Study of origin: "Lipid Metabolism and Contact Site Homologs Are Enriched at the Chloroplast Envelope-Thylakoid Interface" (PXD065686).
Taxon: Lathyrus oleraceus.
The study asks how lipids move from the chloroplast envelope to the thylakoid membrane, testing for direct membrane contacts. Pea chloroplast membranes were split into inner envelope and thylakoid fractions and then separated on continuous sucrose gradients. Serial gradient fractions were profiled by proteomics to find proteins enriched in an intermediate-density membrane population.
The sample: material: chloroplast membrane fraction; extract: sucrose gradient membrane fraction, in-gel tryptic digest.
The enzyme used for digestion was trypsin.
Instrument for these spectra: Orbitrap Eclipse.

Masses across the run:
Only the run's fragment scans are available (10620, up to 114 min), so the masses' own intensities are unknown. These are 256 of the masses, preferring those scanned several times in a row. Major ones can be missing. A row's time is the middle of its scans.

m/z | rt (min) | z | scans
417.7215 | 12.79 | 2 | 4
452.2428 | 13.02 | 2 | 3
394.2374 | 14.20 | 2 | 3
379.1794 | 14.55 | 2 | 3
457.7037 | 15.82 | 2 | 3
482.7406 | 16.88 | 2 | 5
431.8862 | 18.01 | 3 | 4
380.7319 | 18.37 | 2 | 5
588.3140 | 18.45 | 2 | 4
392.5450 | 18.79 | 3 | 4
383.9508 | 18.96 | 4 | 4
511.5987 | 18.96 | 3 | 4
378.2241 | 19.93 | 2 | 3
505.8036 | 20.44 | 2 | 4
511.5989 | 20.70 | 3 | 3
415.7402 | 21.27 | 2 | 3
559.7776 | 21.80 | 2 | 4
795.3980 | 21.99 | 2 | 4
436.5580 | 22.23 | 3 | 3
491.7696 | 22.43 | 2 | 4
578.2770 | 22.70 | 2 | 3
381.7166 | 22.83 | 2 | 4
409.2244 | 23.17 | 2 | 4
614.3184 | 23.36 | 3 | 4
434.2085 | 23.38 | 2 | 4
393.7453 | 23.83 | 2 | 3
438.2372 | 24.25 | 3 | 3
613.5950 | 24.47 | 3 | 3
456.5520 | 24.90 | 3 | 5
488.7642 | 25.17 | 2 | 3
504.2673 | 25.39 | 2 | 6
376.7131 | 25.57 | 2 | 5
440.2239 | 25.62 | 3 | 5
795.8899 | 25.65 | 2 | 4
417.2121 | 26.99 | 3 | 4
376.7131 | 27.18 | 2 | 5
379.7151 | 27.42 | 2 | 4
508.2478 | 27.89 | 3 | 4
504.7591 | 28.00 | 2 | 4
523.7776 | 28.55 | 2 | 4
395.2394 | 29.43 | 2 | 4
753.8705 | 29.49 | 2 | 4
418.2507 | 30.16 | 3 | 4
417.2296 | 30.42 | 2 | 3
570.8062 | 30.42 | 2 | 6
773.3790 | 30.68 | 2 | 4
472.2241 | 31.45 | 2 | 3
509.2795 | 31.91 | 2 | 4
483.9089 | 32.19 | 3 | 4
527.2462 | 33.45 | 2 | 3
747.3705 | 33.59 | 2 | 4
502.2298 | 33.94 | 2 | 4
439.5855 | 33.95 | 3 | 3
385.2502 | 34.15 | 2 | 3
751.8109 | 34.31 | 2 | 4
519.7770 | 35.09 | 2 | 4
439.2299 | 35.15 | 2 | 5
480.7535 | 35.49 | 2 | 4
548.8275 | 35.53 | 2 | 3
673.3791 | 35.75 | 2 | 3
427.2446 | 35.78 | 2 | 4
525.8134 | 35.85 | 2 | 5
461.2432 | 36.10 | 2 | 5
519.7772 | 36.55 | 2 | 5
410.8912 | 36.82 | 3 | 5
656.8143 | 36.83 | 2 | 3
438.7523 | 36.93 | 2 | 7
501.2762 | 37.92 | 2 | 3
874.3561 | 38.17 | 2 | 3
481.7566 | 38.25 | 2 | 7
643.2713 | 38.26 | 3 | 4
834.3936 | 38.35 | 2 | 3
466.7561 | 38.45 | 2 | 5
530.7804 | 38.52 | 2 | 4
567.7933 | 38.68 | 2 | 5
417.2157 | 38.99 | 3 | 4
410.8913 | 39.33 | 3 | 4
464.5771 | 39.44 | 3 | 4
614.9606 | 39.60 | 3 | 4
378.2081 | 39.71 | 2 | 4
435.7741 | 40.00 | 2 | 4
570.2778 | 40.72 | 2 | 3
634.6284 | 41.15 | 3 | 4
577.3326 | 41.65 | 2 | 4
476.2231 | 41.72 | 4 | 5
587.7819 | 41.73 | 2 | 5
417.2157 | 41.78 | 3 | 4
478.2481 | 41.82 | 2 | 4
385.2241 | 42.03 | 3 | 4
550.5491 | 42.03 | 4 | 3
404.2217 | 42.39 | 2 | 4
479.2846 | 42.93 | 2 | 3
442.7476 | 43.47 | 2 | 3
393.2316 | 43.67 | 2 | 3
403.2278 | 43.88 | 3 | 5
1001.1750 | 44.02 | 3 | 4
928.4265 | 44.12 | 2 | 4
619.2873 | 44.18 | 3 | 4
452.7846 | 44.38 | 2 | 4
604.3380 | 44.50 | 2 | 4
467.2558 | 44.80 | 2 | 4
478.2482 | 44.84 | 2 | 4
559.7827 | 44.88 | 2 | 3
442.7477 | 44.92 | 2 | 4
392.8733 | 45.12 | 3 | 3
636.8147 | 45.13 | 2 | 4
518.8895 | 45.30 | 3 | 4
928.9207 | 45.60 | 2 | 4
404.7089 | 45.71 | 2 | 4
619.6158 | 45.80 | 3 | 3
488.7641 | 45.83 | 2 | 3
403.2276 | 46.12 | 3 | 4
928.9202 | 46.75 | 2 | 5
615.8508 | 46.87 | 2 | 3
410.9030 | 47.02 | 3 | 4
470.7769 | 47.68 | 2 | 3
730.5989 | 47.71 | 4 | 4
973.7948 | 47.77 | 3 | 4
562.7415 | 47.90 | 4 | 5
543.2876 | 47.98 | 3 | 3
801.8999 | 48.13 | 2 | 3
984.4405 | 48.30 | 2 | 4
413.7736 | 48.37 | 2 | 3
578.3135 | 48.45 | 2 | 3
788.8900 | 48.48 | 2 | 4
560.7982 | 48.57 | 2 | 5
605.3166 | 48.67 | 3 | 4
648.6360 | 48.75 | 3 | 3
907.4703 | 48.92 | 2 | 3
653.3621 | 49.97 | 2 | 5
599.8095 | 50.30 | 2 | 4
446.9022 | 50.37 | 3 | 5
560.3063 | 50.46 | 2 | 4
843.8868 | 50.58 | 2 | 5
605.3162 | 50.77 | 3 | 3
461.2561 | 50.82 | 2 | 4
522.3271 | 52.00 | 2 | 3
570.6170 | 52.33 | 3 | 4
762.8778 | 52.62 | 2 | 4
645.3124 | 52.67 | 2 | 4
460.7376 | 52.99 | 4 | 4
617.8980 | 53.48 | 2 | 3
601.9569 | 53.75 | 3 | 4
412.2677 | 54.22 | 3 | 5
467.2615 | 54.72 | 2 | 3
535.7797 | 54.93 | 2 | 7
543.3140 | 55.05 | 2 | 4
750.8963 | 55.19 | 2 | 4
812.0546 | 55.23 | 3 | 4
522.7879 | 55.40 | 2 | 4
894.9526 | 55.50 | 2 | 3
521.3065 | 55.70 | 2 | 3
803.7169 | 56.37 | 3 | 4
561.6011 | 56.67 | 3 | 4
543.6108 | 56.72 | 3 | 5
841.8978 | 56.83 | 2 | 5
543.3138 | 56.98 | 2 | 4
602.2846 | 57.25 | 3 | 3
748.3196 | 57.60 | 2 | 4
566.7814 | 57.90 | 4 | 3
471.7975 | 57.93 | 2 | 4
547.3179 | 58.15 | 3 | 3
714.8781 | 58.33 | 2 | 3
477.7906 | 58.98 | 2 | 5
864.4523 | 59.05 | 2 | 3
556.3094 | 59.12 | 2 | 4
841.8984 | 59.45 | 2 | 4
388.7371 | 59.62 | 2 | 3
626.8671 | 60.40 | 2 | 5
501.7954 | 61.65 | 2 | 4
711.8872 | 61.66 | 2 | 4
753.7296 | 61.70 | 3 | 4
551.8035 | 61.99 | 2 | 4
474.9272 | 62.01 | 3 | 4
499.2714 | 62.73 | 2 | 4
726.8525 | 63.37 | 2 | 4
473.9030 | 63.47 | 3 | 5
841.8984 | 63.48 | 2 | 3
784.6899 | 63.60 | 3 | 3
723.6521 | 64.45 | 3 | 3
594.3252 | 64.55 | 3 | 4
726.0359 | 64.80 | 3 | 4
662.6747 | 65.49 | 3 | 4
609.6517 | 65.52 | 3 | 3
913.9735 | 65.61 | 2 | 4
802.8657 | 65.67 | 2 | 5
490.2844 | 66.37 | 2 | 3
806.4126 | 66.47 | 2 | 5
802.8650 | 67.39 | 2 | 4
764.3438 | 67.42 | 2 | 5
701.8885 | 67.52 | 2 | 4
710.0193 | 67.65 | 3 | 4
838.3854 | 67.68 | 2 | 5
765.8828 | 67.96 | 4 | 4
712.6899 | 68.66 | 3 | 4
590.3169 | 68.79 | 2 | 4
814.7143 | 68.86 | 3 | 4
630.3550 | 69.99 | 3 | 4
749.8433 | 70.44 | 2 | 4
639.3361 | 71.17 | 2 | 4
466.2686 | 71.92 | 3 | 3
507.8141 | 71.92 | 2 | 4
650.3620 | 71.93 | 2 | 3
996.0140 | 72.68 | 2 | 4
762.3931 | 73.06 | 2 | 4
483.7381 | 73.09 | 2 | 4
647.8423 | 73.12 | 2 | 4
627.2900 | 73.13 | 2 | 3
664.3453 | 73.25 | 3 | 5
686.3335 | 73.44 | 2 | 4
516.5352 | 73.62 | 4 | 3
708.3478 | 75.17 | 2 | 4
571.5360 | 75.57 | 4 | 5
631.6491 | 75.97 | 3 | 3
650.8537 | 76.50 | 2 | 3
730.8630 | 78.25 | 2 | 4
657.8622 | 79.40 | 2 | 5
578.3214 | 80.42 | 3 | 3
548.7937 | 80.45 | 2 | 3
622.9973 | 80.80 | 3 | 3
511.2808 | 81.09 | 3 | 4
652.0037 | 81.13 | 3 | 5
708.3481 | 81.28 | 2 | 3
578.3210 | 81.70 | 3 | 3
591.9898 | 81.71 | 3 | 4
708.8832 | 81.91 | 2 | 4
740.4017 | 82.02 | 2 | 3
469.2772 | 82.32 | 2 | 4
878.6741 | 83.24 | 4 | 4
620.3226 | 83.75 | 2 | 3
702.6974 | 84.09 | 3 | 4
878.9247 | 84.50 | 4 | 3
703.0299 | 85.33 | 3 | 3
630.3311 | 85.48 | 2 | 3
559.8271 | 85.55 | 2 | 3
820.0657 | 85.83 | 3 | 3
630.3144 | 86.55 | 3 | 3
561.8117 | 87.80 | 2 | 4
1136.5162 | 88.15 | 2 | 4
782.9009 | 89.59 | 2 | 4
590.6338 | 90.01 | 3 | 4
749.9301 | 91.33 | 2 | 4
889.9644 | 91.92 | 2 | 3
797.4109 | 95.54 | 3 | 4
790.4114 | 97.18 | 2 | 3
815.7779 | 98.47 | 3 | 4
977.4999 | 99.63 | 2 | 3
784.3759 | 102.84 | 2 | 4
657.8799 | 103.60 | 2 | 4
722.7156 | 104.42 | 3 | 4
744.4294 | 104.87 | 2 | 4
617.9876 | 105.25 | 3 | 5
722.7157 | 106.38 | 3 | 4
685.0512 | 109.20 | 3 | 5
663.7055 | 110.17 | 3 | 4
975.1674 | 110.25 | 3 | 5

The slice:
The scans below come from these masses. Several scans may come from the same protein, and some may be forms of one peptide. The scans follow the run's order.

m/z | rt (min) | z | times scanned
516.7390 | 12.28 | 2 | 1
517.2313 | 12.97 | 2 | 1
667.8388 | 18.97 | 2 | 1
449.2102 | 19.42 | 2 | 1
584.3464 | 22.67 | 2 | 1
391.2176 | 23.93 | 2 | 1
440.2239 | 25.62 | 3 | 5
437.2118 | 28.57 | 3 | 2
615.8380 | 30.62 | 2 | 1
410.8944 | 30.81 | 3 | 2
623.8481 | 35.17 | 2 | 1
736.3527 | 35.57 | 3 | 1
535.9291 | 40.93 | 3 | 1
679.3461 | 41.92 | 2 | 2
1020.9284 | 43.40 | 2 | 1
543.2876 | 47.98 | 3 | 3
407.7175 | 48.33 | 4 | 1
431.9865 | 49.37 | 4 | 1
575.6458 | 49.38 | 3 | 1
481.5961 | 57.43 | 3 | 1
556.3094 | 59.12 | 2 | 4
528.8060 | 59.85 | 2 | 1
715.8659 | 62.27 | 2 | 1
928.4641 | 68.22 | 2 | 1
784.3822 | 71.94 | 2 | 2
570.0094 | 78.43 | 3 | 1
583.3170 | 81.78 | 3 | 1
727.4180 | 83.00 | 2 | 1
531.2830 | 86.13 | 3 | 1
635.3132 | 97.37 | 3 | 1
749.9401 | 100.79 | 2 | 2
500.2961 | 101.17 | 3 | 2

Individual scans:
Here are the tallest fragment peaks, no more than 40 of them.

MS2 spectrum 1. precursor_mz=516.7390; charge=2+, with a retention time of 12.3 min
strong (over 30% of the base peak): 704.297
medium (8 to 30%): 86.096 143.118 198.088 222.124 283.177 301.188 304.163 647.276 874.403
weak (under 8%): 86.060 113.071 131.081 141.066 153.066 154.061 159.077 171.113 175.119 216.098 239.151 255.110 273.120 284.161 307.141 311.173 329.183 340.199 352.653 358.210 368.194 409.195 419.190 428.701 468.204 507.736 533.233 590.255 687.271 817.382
Assignments: immonium L/I 86.096; a2 131.081; b2-H2O 141.066; internal GI-CO 143.118; b2 159.077; internal GI 171.113; y1 175.119; b3-H2O 198.088; b3 216.098; a4 301.188; y2 304.163; b4-H2O 311.173; b4 329.183; y7++ 352.653; b5-H2O 368.194; y8++ 409.195; y3 419.190; y9-H2O++ 428.701; precursor-H2O++ 507.736; y4 533.233; y5 590.255; y6 647.276; y7-NH3 687.271; y7 704.297; y8 817.382; y9 874.403
Proposed peptide: GTGIGGGNDER (99%)

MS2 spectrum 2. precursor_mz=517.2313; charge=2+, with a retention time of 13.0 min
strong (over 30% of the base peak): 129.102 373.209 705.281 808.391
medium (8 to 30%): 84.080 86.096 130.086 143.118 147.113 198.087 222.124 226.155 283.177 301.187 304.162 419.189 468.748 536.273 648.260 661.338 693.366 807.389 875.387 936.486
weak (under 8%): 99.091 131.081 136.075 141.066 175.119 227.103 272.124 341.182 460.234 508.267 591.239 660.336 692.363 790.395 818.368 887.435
Relative to scan 1, the neutral mass is about 0.98 Da heavier. Shared peaks include scan 1's y1, y2 and y3. Moved by the same mass: that scan's y5 to 591.239, y6 to 648.260, y7 to 705.281, y8 to 818.368, y9 to 875.387.
Assignments: immonium L/I 86.096; a2 131.081; b2-H2O 141.066; y1 175.119; b3-H2O 198.087; y2 304.162; y3 419.189; y5 591.239; y6 648.260; y7 705.281; y8 818.368; y9 875.387
Proposed peptide: GTGIGGGN[Deamidated]DER (98%)

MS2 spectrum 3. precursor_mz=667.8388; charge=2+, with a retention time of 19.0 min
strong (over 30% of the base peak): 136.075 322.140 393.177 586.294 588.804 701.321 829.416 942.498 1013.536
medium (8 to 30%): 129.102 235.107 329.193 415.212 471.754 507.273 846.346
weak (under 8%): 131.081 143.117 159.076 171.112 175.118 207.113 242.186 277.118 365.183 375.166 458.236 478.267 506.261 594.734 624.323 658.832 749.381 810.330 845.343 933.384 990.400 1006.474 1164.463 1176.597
Assignments: a2 131.081; immonium Y 136.075; b2 159.076; y1 175.118; internal AY-CO 207.113; internal AY 235.107; internal IK 242.186; b3 322.140; y3 329.193; a4 365.183; b4-H2O 375.166; b4 393.177; y8++ 415.212; y4 458.236; y9++ 471.754; a5 478.267; b5 506.261; y10++ 507.273; y6 586.294; y11++ 588.804; y12++ 624.323; precursor-H2O++ 658.832; y7 701.321; b7 749.381; y8 829.416; y9 942.498; y10 1013.536; y11 1176.597
Proposed peptide: SAYAIKDGAEGPR (99%)

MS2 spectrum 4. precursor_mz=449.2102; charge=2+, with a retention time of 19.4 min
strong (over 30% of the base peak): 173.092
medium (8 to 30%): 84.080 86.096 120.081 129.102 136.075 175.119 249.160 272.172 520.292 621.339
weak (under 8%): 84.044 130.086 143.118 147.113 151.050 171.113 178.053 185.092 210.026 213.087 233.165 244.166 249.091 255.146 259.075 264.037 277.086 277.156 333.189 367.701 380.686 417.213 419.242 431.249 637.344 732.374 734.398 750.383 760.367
Assignments: immonium E-H2O 84.044; immonium F 120.081; y1 175.119; b2-CH4SO 213.087; a2 249.091; y2-NH3 255.146; b2-H2O 259.075; y2 272.172; b2 277.086; precursor-CH4SO++ 417.213; y3 419.242; y4 520.292; y5 621.339; y6-H2O 732.374; y6 750.383
Proposed peptide: M[Oxidation]ETTFPR (99%)

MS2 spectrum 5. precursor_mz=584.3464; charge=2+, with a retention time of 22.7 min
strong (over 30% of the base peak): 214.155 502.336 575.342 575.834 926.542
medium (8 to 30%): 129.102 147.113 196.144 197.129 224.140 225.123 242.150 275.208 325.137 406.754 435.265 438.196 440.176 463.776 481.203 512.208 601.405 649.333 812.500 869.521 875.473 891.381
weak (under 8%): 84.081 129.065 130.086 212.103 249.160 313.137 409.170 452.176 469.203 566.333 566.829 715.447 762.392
Assignments: immonium K-NH3 84.081; y1-H2O 129.102; y1-NH3 130.086; y1 147.113; internal PN 212.103; a2 214.155; b2-H2O 224.140; b2-NH3 225.123; b2 242.150; y2 275.208; y8++ 406.754; y9++ 435.265; y10++ 463.776; y5 502.336; precursor-H2O++ 575.342; precursor-NH3++ 575.834; y6 601.405; b7-NH3 649.333; y7 715.447; b9-H2O 762.392; y8 812.500; y9 869.521; b10-H2O 875.473; y10 926.542
Proposed peptide: QIGGPNVGGLKK (99%)

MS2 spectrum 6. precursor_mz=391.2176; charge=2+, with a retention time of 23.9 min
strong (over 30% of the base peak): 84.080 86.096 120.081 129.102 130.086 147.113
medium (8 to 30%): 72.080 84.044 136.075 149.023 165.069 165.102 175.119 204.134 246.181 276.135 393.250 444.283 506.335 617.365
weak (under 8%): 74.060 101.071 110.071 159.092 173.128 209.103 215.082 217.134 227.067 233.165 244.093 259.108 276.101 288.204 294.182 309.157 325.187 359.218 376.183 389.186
Assignments: none made
Proposed peptide: no confident match

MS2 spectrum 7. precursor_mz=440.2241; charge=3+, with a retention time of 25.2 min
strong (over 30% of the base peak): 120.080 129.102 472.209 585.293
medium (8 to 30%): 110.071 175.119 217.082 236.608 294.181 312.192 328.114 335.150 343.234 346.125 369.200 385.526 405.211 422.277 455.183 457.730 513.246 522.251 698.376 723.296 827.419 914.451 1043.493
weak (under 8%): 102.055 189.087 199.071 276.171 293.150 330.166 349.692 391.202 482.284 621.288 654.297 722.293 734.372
Assignments: immonium E 102.055; immonium H 110.071; immonium F 120.080; y1 175.119; internal ES-CO 189.087; internal ES-H2O 199.071; internal ES 217.082; y3++ 236.608; b2 276.171; y4++ 293.150; internal ESE-H2O 328.114; internal SEL 330.166; y2 335.150; internal ESE 346.125; y5++ 349.692; y9+++ 391.202; b3 405.211; y3-NH3 455.183; y7++ 457.730; y3 472.209; y8-H2O++ 513.246; y8++ 522.251; y4 585.293; b5 621.288; y5 698.376; b6 734.372; y6 827.419; y7 914.451; y8 1043.493
Proposed peptide: FKESELIHC[Carbamidomethyl]R (99%)

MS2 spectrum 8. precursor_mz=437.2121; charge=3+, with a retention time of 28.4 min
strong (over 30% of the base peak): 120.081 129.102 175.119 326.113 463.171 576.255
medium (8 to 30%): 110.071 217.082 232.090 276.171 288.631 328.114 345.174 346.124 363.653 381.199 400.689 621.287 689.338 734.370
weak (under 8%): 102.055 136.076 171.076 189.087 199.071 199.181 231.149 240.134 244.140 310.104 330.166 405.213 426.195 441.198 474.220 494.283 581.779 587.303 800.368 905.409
Compared with scan 7, this peptide measures about 9.04 Da lighter. The peaks in common include that scan's b2, b3, b5, b6 and y1. Moved by the same mass, divided by the ion's charge: scan 7's y2 to 326.113, y3 to 463.171, y3++ to 232.090, y4 to 576.255, y4++ to 288.631.
Assignments: immonium E 102.055; immonium H 110.071; immonium F 120.081; y1 175.119; internal ES-CO 189.087; internal ES-H2O 199.071; internal ES 217.082; y3++ 232.090; b2 276.171; y4++ 288.631; y2 326.113; internal ESE-H2O 328.114; internal SEL 330.166; y5++ 345.174; internal ESE 346.124; y6-H2O++ 400.689; b3 405.213; y3 463.171; internal KESE 474.220; y4 576.255; y9++ 581.779; b5 621.287; y5 689.338; b6 734.370; y6-H2O 800.368; y7 905.409
Proposed peptide: FKESELIHC[Trioxidation]R (90%)

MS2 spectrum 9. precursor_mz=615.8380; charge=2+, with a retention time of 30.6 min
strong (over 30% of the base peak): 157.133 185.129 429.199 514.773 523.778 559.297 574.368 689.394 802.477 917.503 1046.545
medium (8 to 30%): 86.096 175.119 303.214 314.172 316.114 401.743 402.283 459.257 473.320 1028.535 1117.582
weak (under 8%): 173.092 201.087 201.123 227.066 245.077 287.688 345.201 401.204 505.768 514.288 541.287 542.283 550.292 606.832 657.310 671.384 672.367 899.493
Assignments: immonium L/I 86.096; a2 157.133; internal TA 173.092; y1 175.119; b2 185.129; internal AE 201.087; internal ED-H2O 227.066; internal ED 245.077; y5++ 287.688; y2 303.214; b3 314.172; internal AED 316.114; y6++ 345.201; a4 401.204; y7++ 401.743; y3 402.283; b4 429.199; y8++ 459.257; y4 473.320; a5 514.288; y9-H2O++ 514.773; y9++ 523.778; b5 542.283; y10-H2O++ 550.292; y10++ 559.297; y5 574.368; precursor-H2O++ 606.832; b6 657.310; y6-H2O 671.384; y6-NH3 672.367; y6 689.394; y7 802.477; y8-H2O 899.493; y8 917.503; y9-H2O 1028.535; y9 1046.545; y10 1117.582
Proposed peptide: LAEDIDTAVKR (99%)

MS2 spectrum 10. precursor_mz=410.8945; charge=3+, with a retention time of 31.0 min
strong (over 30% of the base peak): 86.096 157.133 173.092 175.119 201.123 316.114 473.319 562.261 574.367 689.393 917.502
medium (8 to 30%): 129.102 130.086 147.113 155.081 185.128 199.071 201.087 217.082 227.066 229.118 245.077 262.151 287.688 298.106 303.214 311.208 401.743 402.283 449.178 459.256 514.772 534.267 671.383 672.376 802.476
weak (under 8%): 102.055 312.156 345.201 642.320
The same neutral mass as scan 9, at another charge and at about the same time. Recurring here: that scan's y5, y5++, y6, y6++, y7, y7++, y8 and y8++.
Assignments: immonium L/I 86.096; immonium E 102.055; internal TA-H2O 155.081; a2 157.133; internal TA 173.092; y1 175.119; b2 185.128; internal DT-H2O 199.071; internal AE 201.087; internal DI-CO 201.123; internal DT 217.082; internal ED-H2O 227.066; internal DI 229.118; internal ED 245.077; y5++ 287.688; y2 303.214; internal AED 316.114; y6++ 345.201; y7++ 401.743; y3 402.283; y8++ 459.256; y4 473.319; y9-H2O++ 514.772; y5 574.367; y6-H2O 671.383; y6 689.393; y7 802.476; y8 917.502
Proposed peptide: LAEDIDTAVKR (99%)

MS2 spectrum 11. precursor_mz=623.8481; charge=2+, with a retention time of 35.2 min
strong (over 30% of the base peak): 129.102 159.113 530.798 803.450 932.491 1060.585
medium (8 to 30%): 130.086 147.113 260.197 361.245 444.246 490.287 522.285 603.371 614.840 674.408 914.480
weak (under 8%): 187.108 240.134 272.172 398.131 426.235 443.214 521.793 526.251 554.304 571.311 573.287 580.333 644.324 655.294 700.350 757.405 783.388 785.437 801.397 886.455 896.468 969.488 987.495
Assignments: y1-H2O 129.102; y1-NH3 130.086; y1 147.113; a2 159.113; b2 187.108; y2 260.197; y3 361.245; b4-H2O 426.235; internal EEAL 443.214; b4 444.246; y4 490.287; y9-H2O++ 521.793; y9-NH3++ 522.285; y9++ 530.798; b5 573.287; y10++ 580.333; y5 603.371; precursor-H2O++ 614.840; b6 644.324; y6 674.408; b7 757.405; y7-H2O 785.437; y7 803.450; b8 886.455; y8-H2O 914.480; y8 932.491; b9-H2O 969.488; b9 987.495; y9 1060.585
Proposed peptide: SVKEEALETLK (99%)

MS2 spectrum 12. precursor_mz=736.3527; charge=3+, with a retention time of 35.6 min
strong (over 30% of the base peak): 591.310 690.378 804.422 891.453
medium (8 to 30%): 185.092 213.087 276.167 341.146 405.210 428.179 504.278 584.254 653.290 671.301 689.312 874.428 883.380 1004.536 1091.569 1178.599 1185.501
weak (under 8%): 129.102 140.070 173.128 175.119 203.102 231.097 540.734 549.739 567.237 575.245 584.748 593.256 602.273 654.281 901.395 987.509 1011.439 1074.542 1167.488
Assignments: y1 175.119; internal SP 185.092; a2 203.102; b2-H2O 213.087; b2 231.097; y2 276.167; internal PDQ 341.146; y3 405.210; internal SPDQ 428.179; y4 504.278; b10-H2O++ 549.739; y5 591.310; b11-H2O++ 593.256; b5 602.273; b6-H2O 671.301; b6 689.312; y6 690.378; y7 804.422; y8-NH3 874.428; b8-H2O 883.380; y8 891.453; b8 901.395; y9-NH3 987.509; y9 1004.536; b9-H2O 1011.439; y10-NH3 1074.542; y10 1091.569; y11 1178.599; b11-H2O 1185.501
Proposed peptide: ETENKSPDQSSLSNVSVETR (99%)

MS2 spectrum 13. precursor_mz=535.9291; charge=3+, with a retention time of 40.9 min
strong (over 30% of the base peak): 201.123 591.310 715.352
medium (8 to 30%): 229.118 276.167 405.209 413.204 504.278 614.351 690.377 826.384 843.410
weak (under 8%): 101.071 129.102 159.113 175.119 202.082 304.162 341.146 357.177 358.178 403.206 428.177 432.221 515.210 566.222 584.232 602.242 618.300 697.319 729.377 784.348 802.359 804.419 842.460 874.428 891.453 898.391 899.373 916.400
Compared with scan 12, this peptide measures about 601.27 Da lighter. Shared peaks include scan 12's y1, y2, y3, y4, y5, y6, y7 and y8.
Assignments: immonium Q 101.071; y1 175.119; y2 276.167; internal PDQ 341.146; y3 405.209; b4 428.177; y4 504.278; b5 515.210; b6-H2O 584.232; y5 591.310; b6 602.242; y6 690.377; b7-H2O 697.319; b8-H2O 784.348; b8 802.359; y7 804.419; y8-NH3 874.428; y8 891.453; b9-H2O 898.391; b9-NH3 899.373; b9 916.400
Proposed peptide: SPDQSSLSNVSVETR (99%)

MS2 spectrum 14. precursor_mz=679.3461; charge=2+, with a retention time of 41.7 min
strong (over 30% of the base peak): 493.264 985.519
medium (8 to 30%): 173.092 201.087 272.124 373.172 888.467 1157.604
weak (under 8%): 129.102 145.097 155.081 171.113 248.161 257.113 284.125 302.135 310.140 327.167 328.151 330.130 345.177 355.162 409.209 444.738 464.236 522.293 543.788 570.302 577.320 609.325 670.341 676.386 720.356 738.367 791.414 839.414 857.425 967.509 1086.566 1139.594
Assignments: y1-H2O 129.102; a2 173.092; b2 201.087; y2 248.161; b3 272.124; internal EAT-H2O 284.125; internal EAT 302.135; internal PPD 310.140; a4 345.177; b4-H2O 355.162; b4 373.172; internal PPDV 409.209; y8++ 444.738; y4 464.236; y9++ 493.264; internal PPDVI 522.293; y10++ 543.788; y11-H2O++ 570.302; y5 577.320; internal PPDVIS 609.325; precursor-H2O++ 670.341; y6 676.386; y7 791.414; y8 888.467; y9-H2O 967.509; y9 985.519; y10 1086.566; y11-H2O 1139.594; y11 1157.604
Proposed peptide: AEATPPDVISETK (99%)

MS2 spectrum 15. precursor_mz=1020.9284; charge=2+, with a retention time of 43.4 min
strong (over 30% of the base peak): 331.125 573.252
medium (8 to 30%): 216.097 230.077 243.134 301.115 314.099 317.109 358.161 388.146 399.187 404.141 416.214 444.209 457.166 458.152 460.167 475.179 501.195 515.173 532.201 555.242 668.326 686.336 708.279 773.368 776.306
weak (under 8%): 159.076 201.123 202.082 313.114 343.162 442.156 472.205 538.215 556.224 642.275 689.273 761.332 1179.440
Assignments: y2-H2O 159.076; internal LS 201.123; internal SN 202.082; b2 216.097; internal ND 230.077; internal IE 243.134; internal NDA 301.115; b3-H2O 313.114; b3-NH3 314.099; internal SND 317.109; b3 331.125; internal NDI 343.162; internal DIE 358.161; y4-H2O 388.146; internal SSND 404.141; a4 416.214; b4 444.209; internal NDIE 472.205; y5-H2O 475.179; internal NEEQ 501.195; b5-H2O 555.242; b5-NH3 556.224; b5 573.252; b6-H2O 668.326; b6 686.336; y7 708.279; b7 773.368
Proposed peptide: TNDIELSSTNEEQSSNDAS (90%)

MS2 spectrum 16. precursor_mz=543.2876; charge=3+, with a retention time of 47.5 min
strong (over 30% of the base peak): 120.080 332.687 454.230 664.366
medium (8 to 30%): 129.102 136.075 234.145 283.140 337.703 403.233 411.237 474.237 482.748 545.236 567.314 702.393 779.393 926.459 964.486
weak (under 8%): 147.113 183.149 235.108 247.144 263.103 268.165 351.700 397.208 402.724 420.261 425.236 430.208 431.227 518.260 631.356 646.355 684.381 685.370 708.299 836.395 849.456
Assignments: immonium F 120.080; b2++ 129.102; immonium Y 136.075; y1 147.113; y2 234.145; internal FD-CO 235.108; internal FD 263.103; internal PLG 268.165; internal PGGA 283.140; y6++ 332.687; b7++ 351.700; y3 397.208; b3-NH3 403.233; b3 420.261; b8++ 425.236; internal PGGAF 430.208; internal PLGY 431.227; y4 454.230; b9-NH3++ 474.237; b9++ 482.748; internal PLGYS 518.260; internal PGGAFD 545.236; y5 567.314; b6 631.356; y6-H2O 646.355; y6 664.366; b7-H2O 684.381; b7-NH3 685.370; b7 702.393; y7 779.393; b8 849.456; y8 926.459; b9 964.486
Proposed peptide: KKYPGGAFDPLGYSK (99%)

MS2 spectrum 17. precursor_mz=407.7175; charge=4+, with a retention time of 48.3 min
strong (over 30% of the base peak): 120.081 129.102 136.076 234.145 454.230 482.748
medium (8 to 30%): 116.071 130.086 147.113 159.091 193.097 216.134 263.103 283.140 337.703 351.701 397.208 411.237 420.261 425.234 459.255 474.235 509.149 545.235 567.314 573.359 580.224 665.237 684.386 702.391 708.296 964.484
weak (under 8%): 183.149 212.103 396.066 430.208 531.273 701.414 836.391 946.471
The same neutral mass as scan 16, at another charge. Recurring here: that scan's b8++, b9, b9++, y1, y2, y3, y4 and y5.
Assignments: immonium F 120.081; b2++ 129.102; y1-NH3 130.086; immonium Y 136.076; y1 147.113; internal PGG 212.103; y2-H2O 216.134; y2 234.145; internal FD 263.103; internal PGGA 283.140; b7++ 351.701; y3 397.208; b3 420.261; b8++ 425.234; internal PGGAF 430.208; y4 454.230; b9-NH3++ 474.235; b9++ 482.748; b10++ 531.273; internal PGGAFD 545.235; y5 567.314; b7-H2O 684.386; b7 702.391; b9-H2O 946.471; b9 964.484
Proposed peptide: KKYPGGAFDPLGYSK (99%)

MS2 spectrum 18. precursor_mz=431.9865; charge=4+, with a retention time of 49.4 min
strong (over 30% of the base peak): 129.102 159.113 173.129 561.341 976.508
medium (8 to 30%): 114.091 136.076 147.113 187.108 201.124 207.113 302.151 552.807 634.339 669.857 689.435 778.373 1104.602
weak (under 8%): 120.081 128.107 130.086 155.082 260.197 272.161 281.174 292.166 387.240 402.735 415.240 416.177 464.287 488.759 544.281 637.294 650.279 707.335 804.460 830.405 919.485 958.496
Assignments: immonium F 120.081; y1-H2O 129.102; y1-NH3 130.086; immonium Y 136.076; y1 147.113; internal PG 155.082; a2 159.113; internal SI-CO 173.129; b2 187.108; internal SI 201.124; y2 260.197; internal SIA 272.161; y5++ 281.174; internal YK 292.166; internal PGF 302.151; y7++ 402.735; internal KGDD 416.177; y4 464.287; y9++ 488.759; y10++ 552.807; y5 561.341; y11++ 634.339; y12++ 669.857; y6 689.435; y7 804.460; y8 919.485; y9-H2O 958.496; y9 976.508; y10 1104.602
Proposed peptide: SVSIAYKGDDKPGFLK (99%)

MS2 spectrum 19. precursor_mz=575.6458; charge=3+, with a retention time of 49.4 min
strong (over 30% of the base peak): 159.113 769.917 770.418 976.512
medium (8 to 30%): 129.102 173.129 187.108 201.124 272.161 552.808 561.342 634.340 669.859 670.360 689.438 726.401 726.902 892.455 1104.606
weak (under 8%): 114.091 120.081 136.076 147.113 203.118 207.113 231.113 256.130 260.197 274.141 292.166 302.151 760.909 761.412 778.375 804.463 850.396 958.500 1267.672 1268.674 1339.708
Same neutral mass as scan 18, in a different charge state and at about the same time. The peaks in common include scan 18's y5, y6, y7, y9, y10, y10++, y11++ and y12++.
Assignments: immonium F 120.081; y1-H2O 129.102; immonium Y 136.076; y1 147.113; a2 159.113; internal SI-CO 173.129; b2 187.108; internal SI 201.124; b3-H2O 256.130; y2 260.197; internal SIA 272.161; b3 274.141; internal YK 292.166; internal PGF 302.151; y10++ 552.808; y5 561.342; y11++ 634.340; y12++ 669.859; y12++ 13C 670.360; y6 689.438; y13++ 726.401; y13++ 13C 726.902; y14-H2O++ 760.909; y14-H2O++ 13C 761.412; y14++ 769.917; y14++ 13C 770.418; y7 804.463; y9-H2O 958.500; y9 976.512; y10 1104.606; y11 1267.672; y11 13C 1268.674
Proposed peptide: SVSIAYKGDDKPGFLK (99%)

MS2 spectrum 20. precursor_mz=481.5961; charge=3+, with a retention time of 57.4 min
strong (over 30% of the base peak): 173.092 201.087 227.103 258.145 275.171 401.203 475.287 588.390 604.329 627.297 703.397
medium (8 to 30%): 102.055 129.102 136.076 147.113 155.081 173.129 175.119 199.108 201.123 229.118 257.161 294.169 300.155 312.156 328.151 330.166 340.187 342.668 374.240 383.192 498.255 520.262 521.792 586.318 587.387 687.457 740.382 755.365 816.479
Assignments: immonium E 102.055; y1-H2O 129.102; y1 147.113; a2 173.092; internal VT-CO 173.129; internal TP 199.108; b2 201.087; internal VT 201.123; internal PE 227.103; internal EV 229.118; y2-H2O 257.161; y2-NH3 258.145; y2 275.171; b3 300.155; internal EVT-H2O 312.156; internal TPE 328.151; internal EVT 330.166; internal PEI 340.187; y3 374.240; b4-H2O 383.192; b4 401.203; y4 475.287; b5 498.255; y9++ 521.792; y5-H2O 586.318; y5 604.329; b6 627.297; y6 703.397; b7 740.382; y7 816.479
Proposed peptide: AEVTPEIVETVQK (99%)

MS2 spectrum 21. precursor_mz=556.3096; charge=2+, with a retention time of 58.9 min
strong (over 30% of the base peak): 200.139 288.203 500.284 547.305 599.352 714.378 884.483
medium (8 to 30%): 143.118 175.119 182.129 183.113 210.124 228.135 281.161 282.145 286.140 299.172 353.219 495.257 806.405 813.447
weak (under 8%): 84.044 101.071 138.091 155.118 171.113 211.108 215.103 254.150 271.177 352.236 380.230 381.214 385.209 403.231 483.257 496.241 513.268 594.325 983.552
Assignments: immonium Q-NH3 84.044; a1 101.071; internal VA-CO 143.118; internal VA 171.113; y1 175.119; a2 200.139; b2-H2O 210.124; b2-NH3 211.108; internal VD 215.103; b2 228.135; a3 271.177; b3-H2O 281.161; b3-NH3 282.145; internal AVD 286.140; y2 288.203; b3 299.172; b4-H2O 380.230; b4-NH3 381.214; internal VAVD 385.209; y3 403.231; y4-NH3 483.257; b5-H2O 495.257; b5-NH3 496.241; y4 500.284; b5 513.268; precursor-H2O++ 547.305; b6-H2O 594.325; y5 599.352; y6 714.378; b8-H2O 806.405; y7 813.447; y8 884.483; y9 983.552
Proposed peptide: QVAVDVPDIR (99%)

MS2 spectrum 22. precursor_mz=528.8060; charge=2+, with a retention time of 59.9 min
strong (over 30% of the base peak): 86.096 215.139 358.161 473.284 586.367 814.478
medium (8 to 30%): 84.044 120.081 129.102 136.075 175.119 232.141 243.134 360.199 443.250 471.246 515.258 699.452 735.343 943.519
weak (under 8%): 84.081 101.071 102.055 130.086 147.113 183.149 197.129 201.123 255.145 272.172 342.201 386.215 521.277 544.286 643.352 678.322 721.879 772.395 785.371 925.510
Assignments: immonium E-H2O 84.044; immonium L/I 86.096; immonium Q 101.071; immonium E 102.055; y1 175.119; a2 215.139; y2 232.141; b2 243.134; internal DLL 342.201; b3 358.161; y3 360.199; a4 443.250; b4 471.246; y4 473.284; y5 586.367; y6 699.452; y7 814.478; y8-H2O 925.510; y8 943.519
Proposed peptide: LEDLLIQGR (99%)

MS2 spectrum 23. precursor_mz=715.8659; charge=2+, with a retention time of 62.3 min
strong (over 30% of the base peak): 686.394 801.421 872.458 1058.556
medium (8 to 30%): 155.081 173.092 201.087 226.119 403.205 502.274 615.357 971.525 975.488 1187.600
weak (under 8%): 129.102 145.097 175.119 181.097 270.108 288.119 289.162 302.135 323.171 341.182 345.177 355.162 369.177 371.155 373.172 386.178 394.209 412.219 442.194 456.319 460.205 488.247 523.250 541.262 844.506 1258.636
Assignments: a2 145.097; b2-H2O 155.081; b2 173.092; y1 175.119; internal AE 201.087; b3-H2O 226.119; internal AES-H2O 270.108; internal AES 288.119; y2 289.162; internal TAE 302.135; a4 345.177; b4-H2O 355.162; b4 373.172; y3-NH3 386.178; y3 403.205; b5-H2O 442.194; b5 460.205; y4 502.274; b6-H2O 541.262; y5 615.357; y6 686.394; y7 801.421; y8 872.458; y9 971.525; y10 1058.556; y11 1187.600; y12 1258.636
Proposed peptide: ATAESVADAIVNNR (99%)

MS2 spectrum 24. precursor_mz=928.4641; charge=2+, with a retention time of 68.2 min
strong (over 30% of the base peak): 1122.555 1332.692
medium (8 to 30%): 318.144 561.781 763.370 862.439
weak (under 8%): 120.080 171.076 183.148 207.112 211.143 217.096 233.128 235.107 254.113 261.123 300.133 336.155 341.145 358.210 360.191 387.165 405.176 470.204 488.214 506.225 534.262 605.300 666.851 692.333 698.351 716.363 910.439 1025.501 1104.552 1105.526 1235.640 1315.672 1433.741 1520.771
Assignments: immonium F 120.080; internal PL-CO 183.148; a2 207.112; internal PL 211.143; b2-H2O 217.096; internal PY-CO 233.128; b2 235.107; internal PY 261.123; b3-H2O 318.144; b3 336.155; internal PYV 360.191; b4-H2O 405.176; b5-H2O 506.225; y5 534.262; y11++ 561.781; y6 605.300; y13++ 666.851; y7 692.333; b7-H2O 716.363; y8 763.370; y9 862.439; y10 1025.501; y11-H2O 1104.552; y11-NH3 1105.526; y11 1122.555; y12 1235.640; y13-NH3 1315.672; y13 1332.692; y14 1433.741; y15 1520.771
Proposed peptide: FSTSTPLPYVASANASSR (99%)

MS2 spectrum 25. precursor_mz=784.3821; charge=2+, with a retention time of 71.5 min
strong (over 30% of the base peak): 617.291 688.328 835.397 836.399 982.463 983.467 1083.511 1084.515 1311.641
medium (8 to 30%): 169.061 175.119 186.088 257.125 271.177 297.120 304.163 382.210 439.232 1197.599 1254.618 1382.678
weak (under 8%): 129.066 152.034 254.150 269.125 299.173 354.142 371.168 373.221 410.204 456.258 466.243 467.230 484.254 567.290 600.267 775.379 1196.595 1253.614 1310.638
Assignments: none made
Proposed peptide: unidentified
Part of the spectrum fits: GQAGGLTFFAPSEER, 2+, precursor 783.88. Ions: y1 175.119; b2 186.088; b3 257.125; y2 304.163; b5 371.168; b6 484.254; y5 617.291; y6 688.328; y7 835.397; y8 982.463; y9 1083.511; y10 1196.595; y11 1253.614; y12 1310.638

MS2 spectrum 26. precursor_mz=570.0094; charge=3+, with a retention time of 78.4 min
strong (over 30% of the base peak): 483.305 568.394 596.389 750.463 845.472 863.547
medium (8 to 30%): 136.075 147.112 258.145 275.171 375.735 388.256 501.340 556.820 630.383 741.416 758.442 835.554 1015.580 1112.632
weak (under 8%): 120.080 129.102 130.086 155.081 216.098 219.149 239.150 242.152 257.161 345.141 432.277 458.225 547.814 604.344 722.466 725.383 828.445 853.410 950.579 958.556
Assignments: b2-NH3++ 120.080; y1-H2O 129.102; y1-NH3 130.086; y1 147.112; internal PG 155.081; internal SQ 216.098; b2-NH3 239.150; internal QL 242.152; y2-H2O 257.161; y2-NH3 258.145; y2 275.171; internal SQE 345.141; b7++ 375.735; y3 388.256; b8++ 432.277; internal LSQE 458.225; b4 483.305; y4 501.340; y10-H2O++ 547.814; y10++ 556.820; a5 568.394; b5 596.389; b11++ 604.344; y5 630.383; a7 722.466; y6-NH3 741.416; b7 750.463; y6 758.442; y7-NH3 828.445; a8 835.554; y7 845.472; b8 863.547; b9 950.579; y8 958.556; y9 1015.580; y10 1112.632
Proposed peptide: VRVQLPGLSQELLQK (99%)

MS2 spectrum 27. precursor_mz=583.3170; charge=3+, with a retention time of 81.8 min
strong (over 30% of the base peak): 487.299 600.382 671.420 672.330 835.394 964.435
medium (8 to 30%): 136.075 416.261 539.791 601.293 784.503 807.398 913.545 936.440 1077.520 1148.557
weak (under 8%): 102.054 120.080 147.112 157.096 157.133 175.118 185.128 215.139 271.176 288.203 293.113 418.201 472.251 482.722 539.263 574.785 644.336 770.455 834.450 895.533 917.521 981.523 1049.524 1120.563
Assignments: immonium E 102.054; immonium Y 136.075; internal IA-CO 157.133; y1 175.118; internal IA 185.128; y2-NH3 271.176; y2 288.203; internal YE 293.113; y3 416.261; b7++ 418.201; b4 472.251; b8++ 482.722; y4 487.299; b9++ 539.263; b10++ 574.785; y5 600.382; b5 601.293; a6 644.336; y6 671.420; b6 672.330; y7 784.503; a7 807.398; b7 835.394; y8-H2O 895.533; y8 913.545; a8 936.440; b8 964.435; a9 1049.524; b9 1077.520; a10 1120.563; b10 1148.557
Proposed peptide: RLSDEAYEIALAQIR (99%)

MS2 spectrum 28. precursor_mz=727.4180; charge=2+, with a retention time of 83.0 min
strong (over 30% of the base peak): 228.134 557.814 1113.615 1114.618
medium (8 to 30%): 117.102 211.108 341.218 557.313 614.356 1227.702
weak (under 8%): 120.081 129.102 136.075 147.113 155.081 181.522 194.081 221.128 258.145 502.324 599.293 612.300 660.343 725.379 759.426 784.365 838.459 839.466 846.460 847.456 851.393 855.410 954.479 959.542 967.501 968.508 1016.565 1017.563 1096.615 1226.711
Assignments: y1-H2O 129.102; y1 147.113; b2-NH3 211.108; b2 228.134; y2-H2O 258.145; b3 341.218; y4 502.324; y10++ 557.313; internal PGLSQE 612.300; y6 759.426; y7 846.460; y8 959.542; y9 1016.565; y10 1113.615; y11 1226.711
Proposed peptide: VQLPGLSQELLQ[Deamidated]K (95%)

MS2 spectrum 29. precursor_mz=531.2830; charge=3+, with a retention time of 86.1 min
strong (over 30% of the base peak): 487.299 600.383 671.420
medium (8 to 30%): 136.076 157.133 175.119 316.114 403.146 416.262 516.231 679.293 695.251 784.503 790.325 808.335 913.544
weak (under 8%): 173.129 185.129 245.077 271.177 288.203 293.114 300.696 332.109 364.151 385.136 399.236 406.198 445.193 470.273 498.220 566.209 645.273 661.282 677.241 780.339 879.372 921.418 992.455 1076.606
Compared with scan 27, this peptide measures about 156.10 Da lighter. Shared peaks include scan 27's y1, y2, y3, y4, y5, y6, y7 and y8. Shifted by that mass: scan 27's b5 to 445.193 (b4 here), b6 to 516.231 (b5 here), b7 to 679.293 (b6 here), b8 to 808.335 (b7 here), b9 to 921.418 (b8 here).
Assignments: immonium Y 136.076; internal IA-CO 157.133; a2 173.129; y1 175.119; internal IA 185.129; internal DE 245.077; y2-NH3 271.177; y2 288.203; internal YE 293.114; y5++ 300.696; internal DEA 316.114; internal SDE 332.109; internal EAY 364.151; y3-NH3 399.236; internal SDEA 403.146; internal YEI 406.198; y3 416.262; b4 445.193; y4-NH3 470.273; y4 487.299; b5-H2O 498.220; b5 516.231; y5 600.383; b6-H2O 661.282; y6 671.420; b6 679.293; a7 780.339; y7 784.503; b7-H2O 790.325; b7 808.335; y8 913.544; b8 921.418; b9 992.455; y9 1076.606
Proposed peptide: LSDEAYEIALAQIR (99%)

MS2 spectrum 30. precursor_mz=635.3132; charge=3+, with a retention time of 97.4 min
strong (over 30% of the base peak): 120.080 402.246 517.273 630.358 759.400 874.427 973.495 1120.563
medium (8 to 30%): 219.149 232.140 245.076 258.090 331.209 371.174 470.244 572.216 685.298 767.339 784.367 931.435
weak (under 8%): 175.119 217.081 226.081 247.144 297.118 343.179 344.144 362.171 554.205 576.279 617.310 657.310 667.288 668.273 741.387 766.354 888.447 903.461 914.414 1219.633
Assignments: immonium F 120.080; y1 175.119; internal DE-CO 217.081; internal VF-CO 219.149; b2-H2O 226.081; y2 232.140; internal DE 245.076; internal VF 247.144; internal PC[Carbamidomethyl] 258.090; b3-H2O 297.118; y3 331.209; internal VDE 344.144; internal FVD 362.171; internal PC[Carbamidomethyl]I 371.174; y4 402.246; internal PC[Carbamidomethyl]IV 470.244; y5 517.273; b5-H2O 554.205; b5 572.216; internal PC[Carbamidomethyl]IVF 617.310; y6 630.358; b6-H2O 667.288; b6-NH3 668.273; b6 685.298; y7-H2O 741.387; y7 759.400; b7-H2O 766.354; b7-NH3 767.339; b7 784.367; y8 874.427; b8-NH3 914.414; b8 931.435; y9 973.495; y10 1120.563; y11 1219.633
Proposed peptide: ENAPC[Carbamidomethyl]IVFVDEIDAVGR (99%)

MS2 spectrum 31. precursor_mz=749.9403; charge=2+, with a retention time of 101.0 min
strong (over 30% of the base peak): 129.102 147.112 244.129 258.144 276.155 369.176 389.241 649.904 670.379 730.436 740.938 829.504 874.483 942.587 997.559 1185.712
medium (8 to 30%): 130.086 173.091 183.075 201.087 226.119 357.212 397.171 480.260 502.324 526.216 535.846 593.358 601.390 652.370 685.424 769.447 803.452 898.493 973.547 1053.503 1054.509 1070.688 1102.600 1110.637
Assignments: y1-H2O 129.102; y1-NH3 130.086; y1 147.112; a2 173.091; b2-H2O 183.075; b2 201.087; internal DK 244.129; y2-H2O 258.144; y2 276.155; y6-NH3++ 357.212; y3 389.241; y4 502.324; y9++ 535.846; y10++ 593.358; y5 601.390; y11++ 649.904; b6-H2O 652.370; b6 670.379; y12++ 685.424; y6 730.436; precursor-H2O++ 740.938; b7 769.447; y7 829.504; b8 898.493; y8 942.587; b9 997.559; y9 1070.688; b10 1110.637; y10 1185.712
Proposed peptide: EAIDKIVEVLLEK (99%)

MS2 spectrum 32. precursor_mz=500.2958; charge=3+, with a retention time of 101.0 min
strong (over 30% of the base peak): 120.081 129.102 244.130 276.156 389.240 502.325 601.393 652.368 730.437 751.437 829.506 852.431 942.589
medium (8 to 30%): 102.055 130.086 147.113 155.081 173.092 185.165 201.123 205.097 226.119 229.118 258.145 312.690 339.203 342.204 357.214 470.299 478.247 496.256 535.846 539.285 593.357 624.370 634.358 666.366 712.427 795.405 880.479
Same neutral mass as scan 31, at another charge and at about the same time. Shared peaks include scan 31's y3, y4, y5, y6, y7, y8, y9++ and y10++.
Assignments: a1 102.055; y1-H2O 129.102; y1-NH3 130.086; y1 147.113; a2 173.092; internal ID-CO 201.123; internal ID 229.118; internal DK 244.130; y2-H2O 258.145; y2 276.156; internal IVE 342.204; internal IDK 357.214; y3 389.240; internal IDKI 470.299; y4 502.325; y9++ 535.846; b5-H2O 539.285; y10++ 593.357; y5 601.393; b6-H2O 652.368; y6-H2O 712.427; y6 730.437; b7-H2O 751.437; y7 829.506; b8-H2O 880.479; y8 942.589
Proposed peptide: EAIDKIVEVLLEK (99%)

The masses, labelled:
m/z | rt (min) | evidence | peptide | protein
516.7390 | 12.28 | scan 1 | GTGIGGGNDER | ATP-dependent zinc metalloprotease FTSH 2 (A0A9D4ZU44)
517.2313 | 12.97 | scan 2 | GTGIGGGN[Deamidated]DER | ATP-dependent zinc metalloprotease FTSH 2 (A0A9D4ZU44)
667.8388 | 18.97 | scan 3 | SAYAIKDGAEGPR | Rhodanese-like domain-containing protein 4 (A0A9D5ARR1)
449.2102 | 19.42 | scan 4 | M[Oxidation]ETTFPR | SIR
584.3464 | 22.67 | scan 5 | QIGGPNVGGLKK | Rhodanese-like domain-containing protein 4 (A0A9D5ARR1)
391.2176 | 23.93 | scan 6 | unknown | -
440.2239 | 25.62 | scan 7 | FKESELIHC[Carbamidomethyl]R | Chlorophyll a-b binding protein, chloroplastic (A0A9D5GWC2)
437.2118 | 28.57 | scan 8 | FKESELIHC[Trioxidation]R | Chlorophyll a-b binding protein, chloroplastic (A0A9D5GWC2)
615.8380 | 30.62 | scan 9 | LAEDIDTAVKR | ATP-dependent zinc metalloprotease FTSH 2 (A0A9D4ZU44)
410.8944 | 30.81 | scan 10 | LAEDIDTAVKR | ATP-dependent zinc metalloprotease FTSH 2 (A0A9D4ZU44)
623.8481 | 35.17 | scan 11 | SVKEEALETLK | Transmembrane protein (A0A9D4WZ66)
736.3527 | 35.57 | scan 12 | ETENKSPDQSSLSNVSVETR | Transmembrane protein (A0A9D4WZ66)
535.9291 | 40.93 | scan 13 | SPDQSSLSNVSVETR | Transmembrane protein (A0A9D4WZ66)
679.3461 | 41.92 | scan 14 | AEATPPDVISETK | Rhodanese-like domain-containing protein 4 (A0A9D5ARR1)
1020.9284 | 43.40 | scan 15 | TNDIELSSTNEEQSSNDAS | Transmembrane protein (A0A9D4WZ66)
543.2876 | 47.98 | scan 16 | KKYPGGAFDPLGYSK | Chlorophyll a-b binding protein, chloroplastic (A0A9D5GWC2)
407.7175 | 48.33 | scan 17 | KKYPGGAFDPLGYSK | Chlorophyll a-b binding protein, chloroplastic (A0A9D5GWC2)
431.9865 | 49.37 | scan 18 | SVSIAYKGDDKPGFLK | Rhodanese-like domain-containing protein 4 (A0A9D5ARR1)
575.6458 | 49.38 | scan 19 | SVSIAYKGDDKPGFLK | Rhodanese-like domain-containing protein 4 (A0A9D5ARR1)
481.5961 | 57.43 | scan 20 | AEVTPEIVETVQK | Rhodanese-like domain-containing protein 4 (A0A9D5ARR1)
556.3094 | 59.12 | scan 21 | QVAVDVPDIR | ATP-dependent zinc metalloprotease FTSH 2 (A0A9D4ZU44)
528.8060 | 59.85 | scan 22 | LEDLLIQGR | Protein ACTIVITY OF BC1 COMPLEX KINASE 3 (A0A9D4Y2G7)
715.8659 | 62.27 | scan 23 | ATAESVADAIVNNR | AtTam37 zinc finger domain-containing protein (A0A9D4WZA6)
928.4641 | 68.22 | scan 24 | FSTSTPLPYVASANASSR | Chlorophyll a-b binding protein, chloroplastic (A0A9D5GWC2)
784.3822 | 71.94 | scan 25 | unknown | -
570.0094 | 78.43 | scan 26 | VRVQLPGLSQELLQK | ATP-dependent zinc metalloprotease FTSH 2 (A0A9D4ZU44)
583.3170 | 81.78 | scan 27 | RLSDEAYEIALAQIR | ATP-dependent zinc metalloprotease FTSH 2 (A0A9D4ZU44)
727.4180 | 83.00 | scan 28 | VQLPGLSQELLQ[Deamidated]K | ATP-dependent zinc metalloprotease FTSH 2 (A0A9D4ZU44)
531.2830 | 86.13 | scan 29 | LSDEAYEIALAQIR | ATP-dependent zinc metalloprotease FTSH 2 (A0A9D4ZU44)
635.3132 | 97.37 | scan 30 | ENAPC[Carbamidomethyl]IVFVDEIDAVGR | ATP-dependent zinc metalloprotease FTSH 2 (A0A9D4ZU44)
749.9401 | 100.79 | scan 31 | EAIDKIVEVLLEK | ATP-dependent zinc metalloprotease FTSH 2 (A0A9D4ZU44)
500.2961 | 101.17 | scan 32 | EAIDKIVEVLLEK | ATP-dependent zinc metalloprotease FTSH 2 (A0A9D4ZU44)

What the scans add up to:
- Scans 1, 2, 9, 10, 21, 26, 27, 28, 29, 30, 31 and 32: 9 peptides of ATP-dependent zinc metalloprotease FTSH 2 (KIW84_072256, A0A9D4ZU44). These scans cover residues 141-155, 323-339, 342-352, 397-406, 621-645 and 649-661 of its 695 residues.
- Scans 3, 5, 14, 18, 19 and 20: 5 peptides of Rhodanese-like domain-containing protein 4 (KIW84_045442, A0A9D5ARR1). These scans cover residues 168-179, 181-196, 234-246 and 391-416 of its 492 residues.
- Scans 7, 8, 16, 17 and 24: 3 peptides of Chlorophyll a-b binding protein, chloroplastic (KIW84_012438, A0A9D5GWC2). These scans cover residues 25-42, 84-93 and 166-180 of its 242 residues.
- Scans 11, 12, 13 and 15: 4 peptides of Transmembrane protein (KIW84_056748, A0A9D4WZ66). These scans cover residues 136-146 and 250-288 of its 288 residues.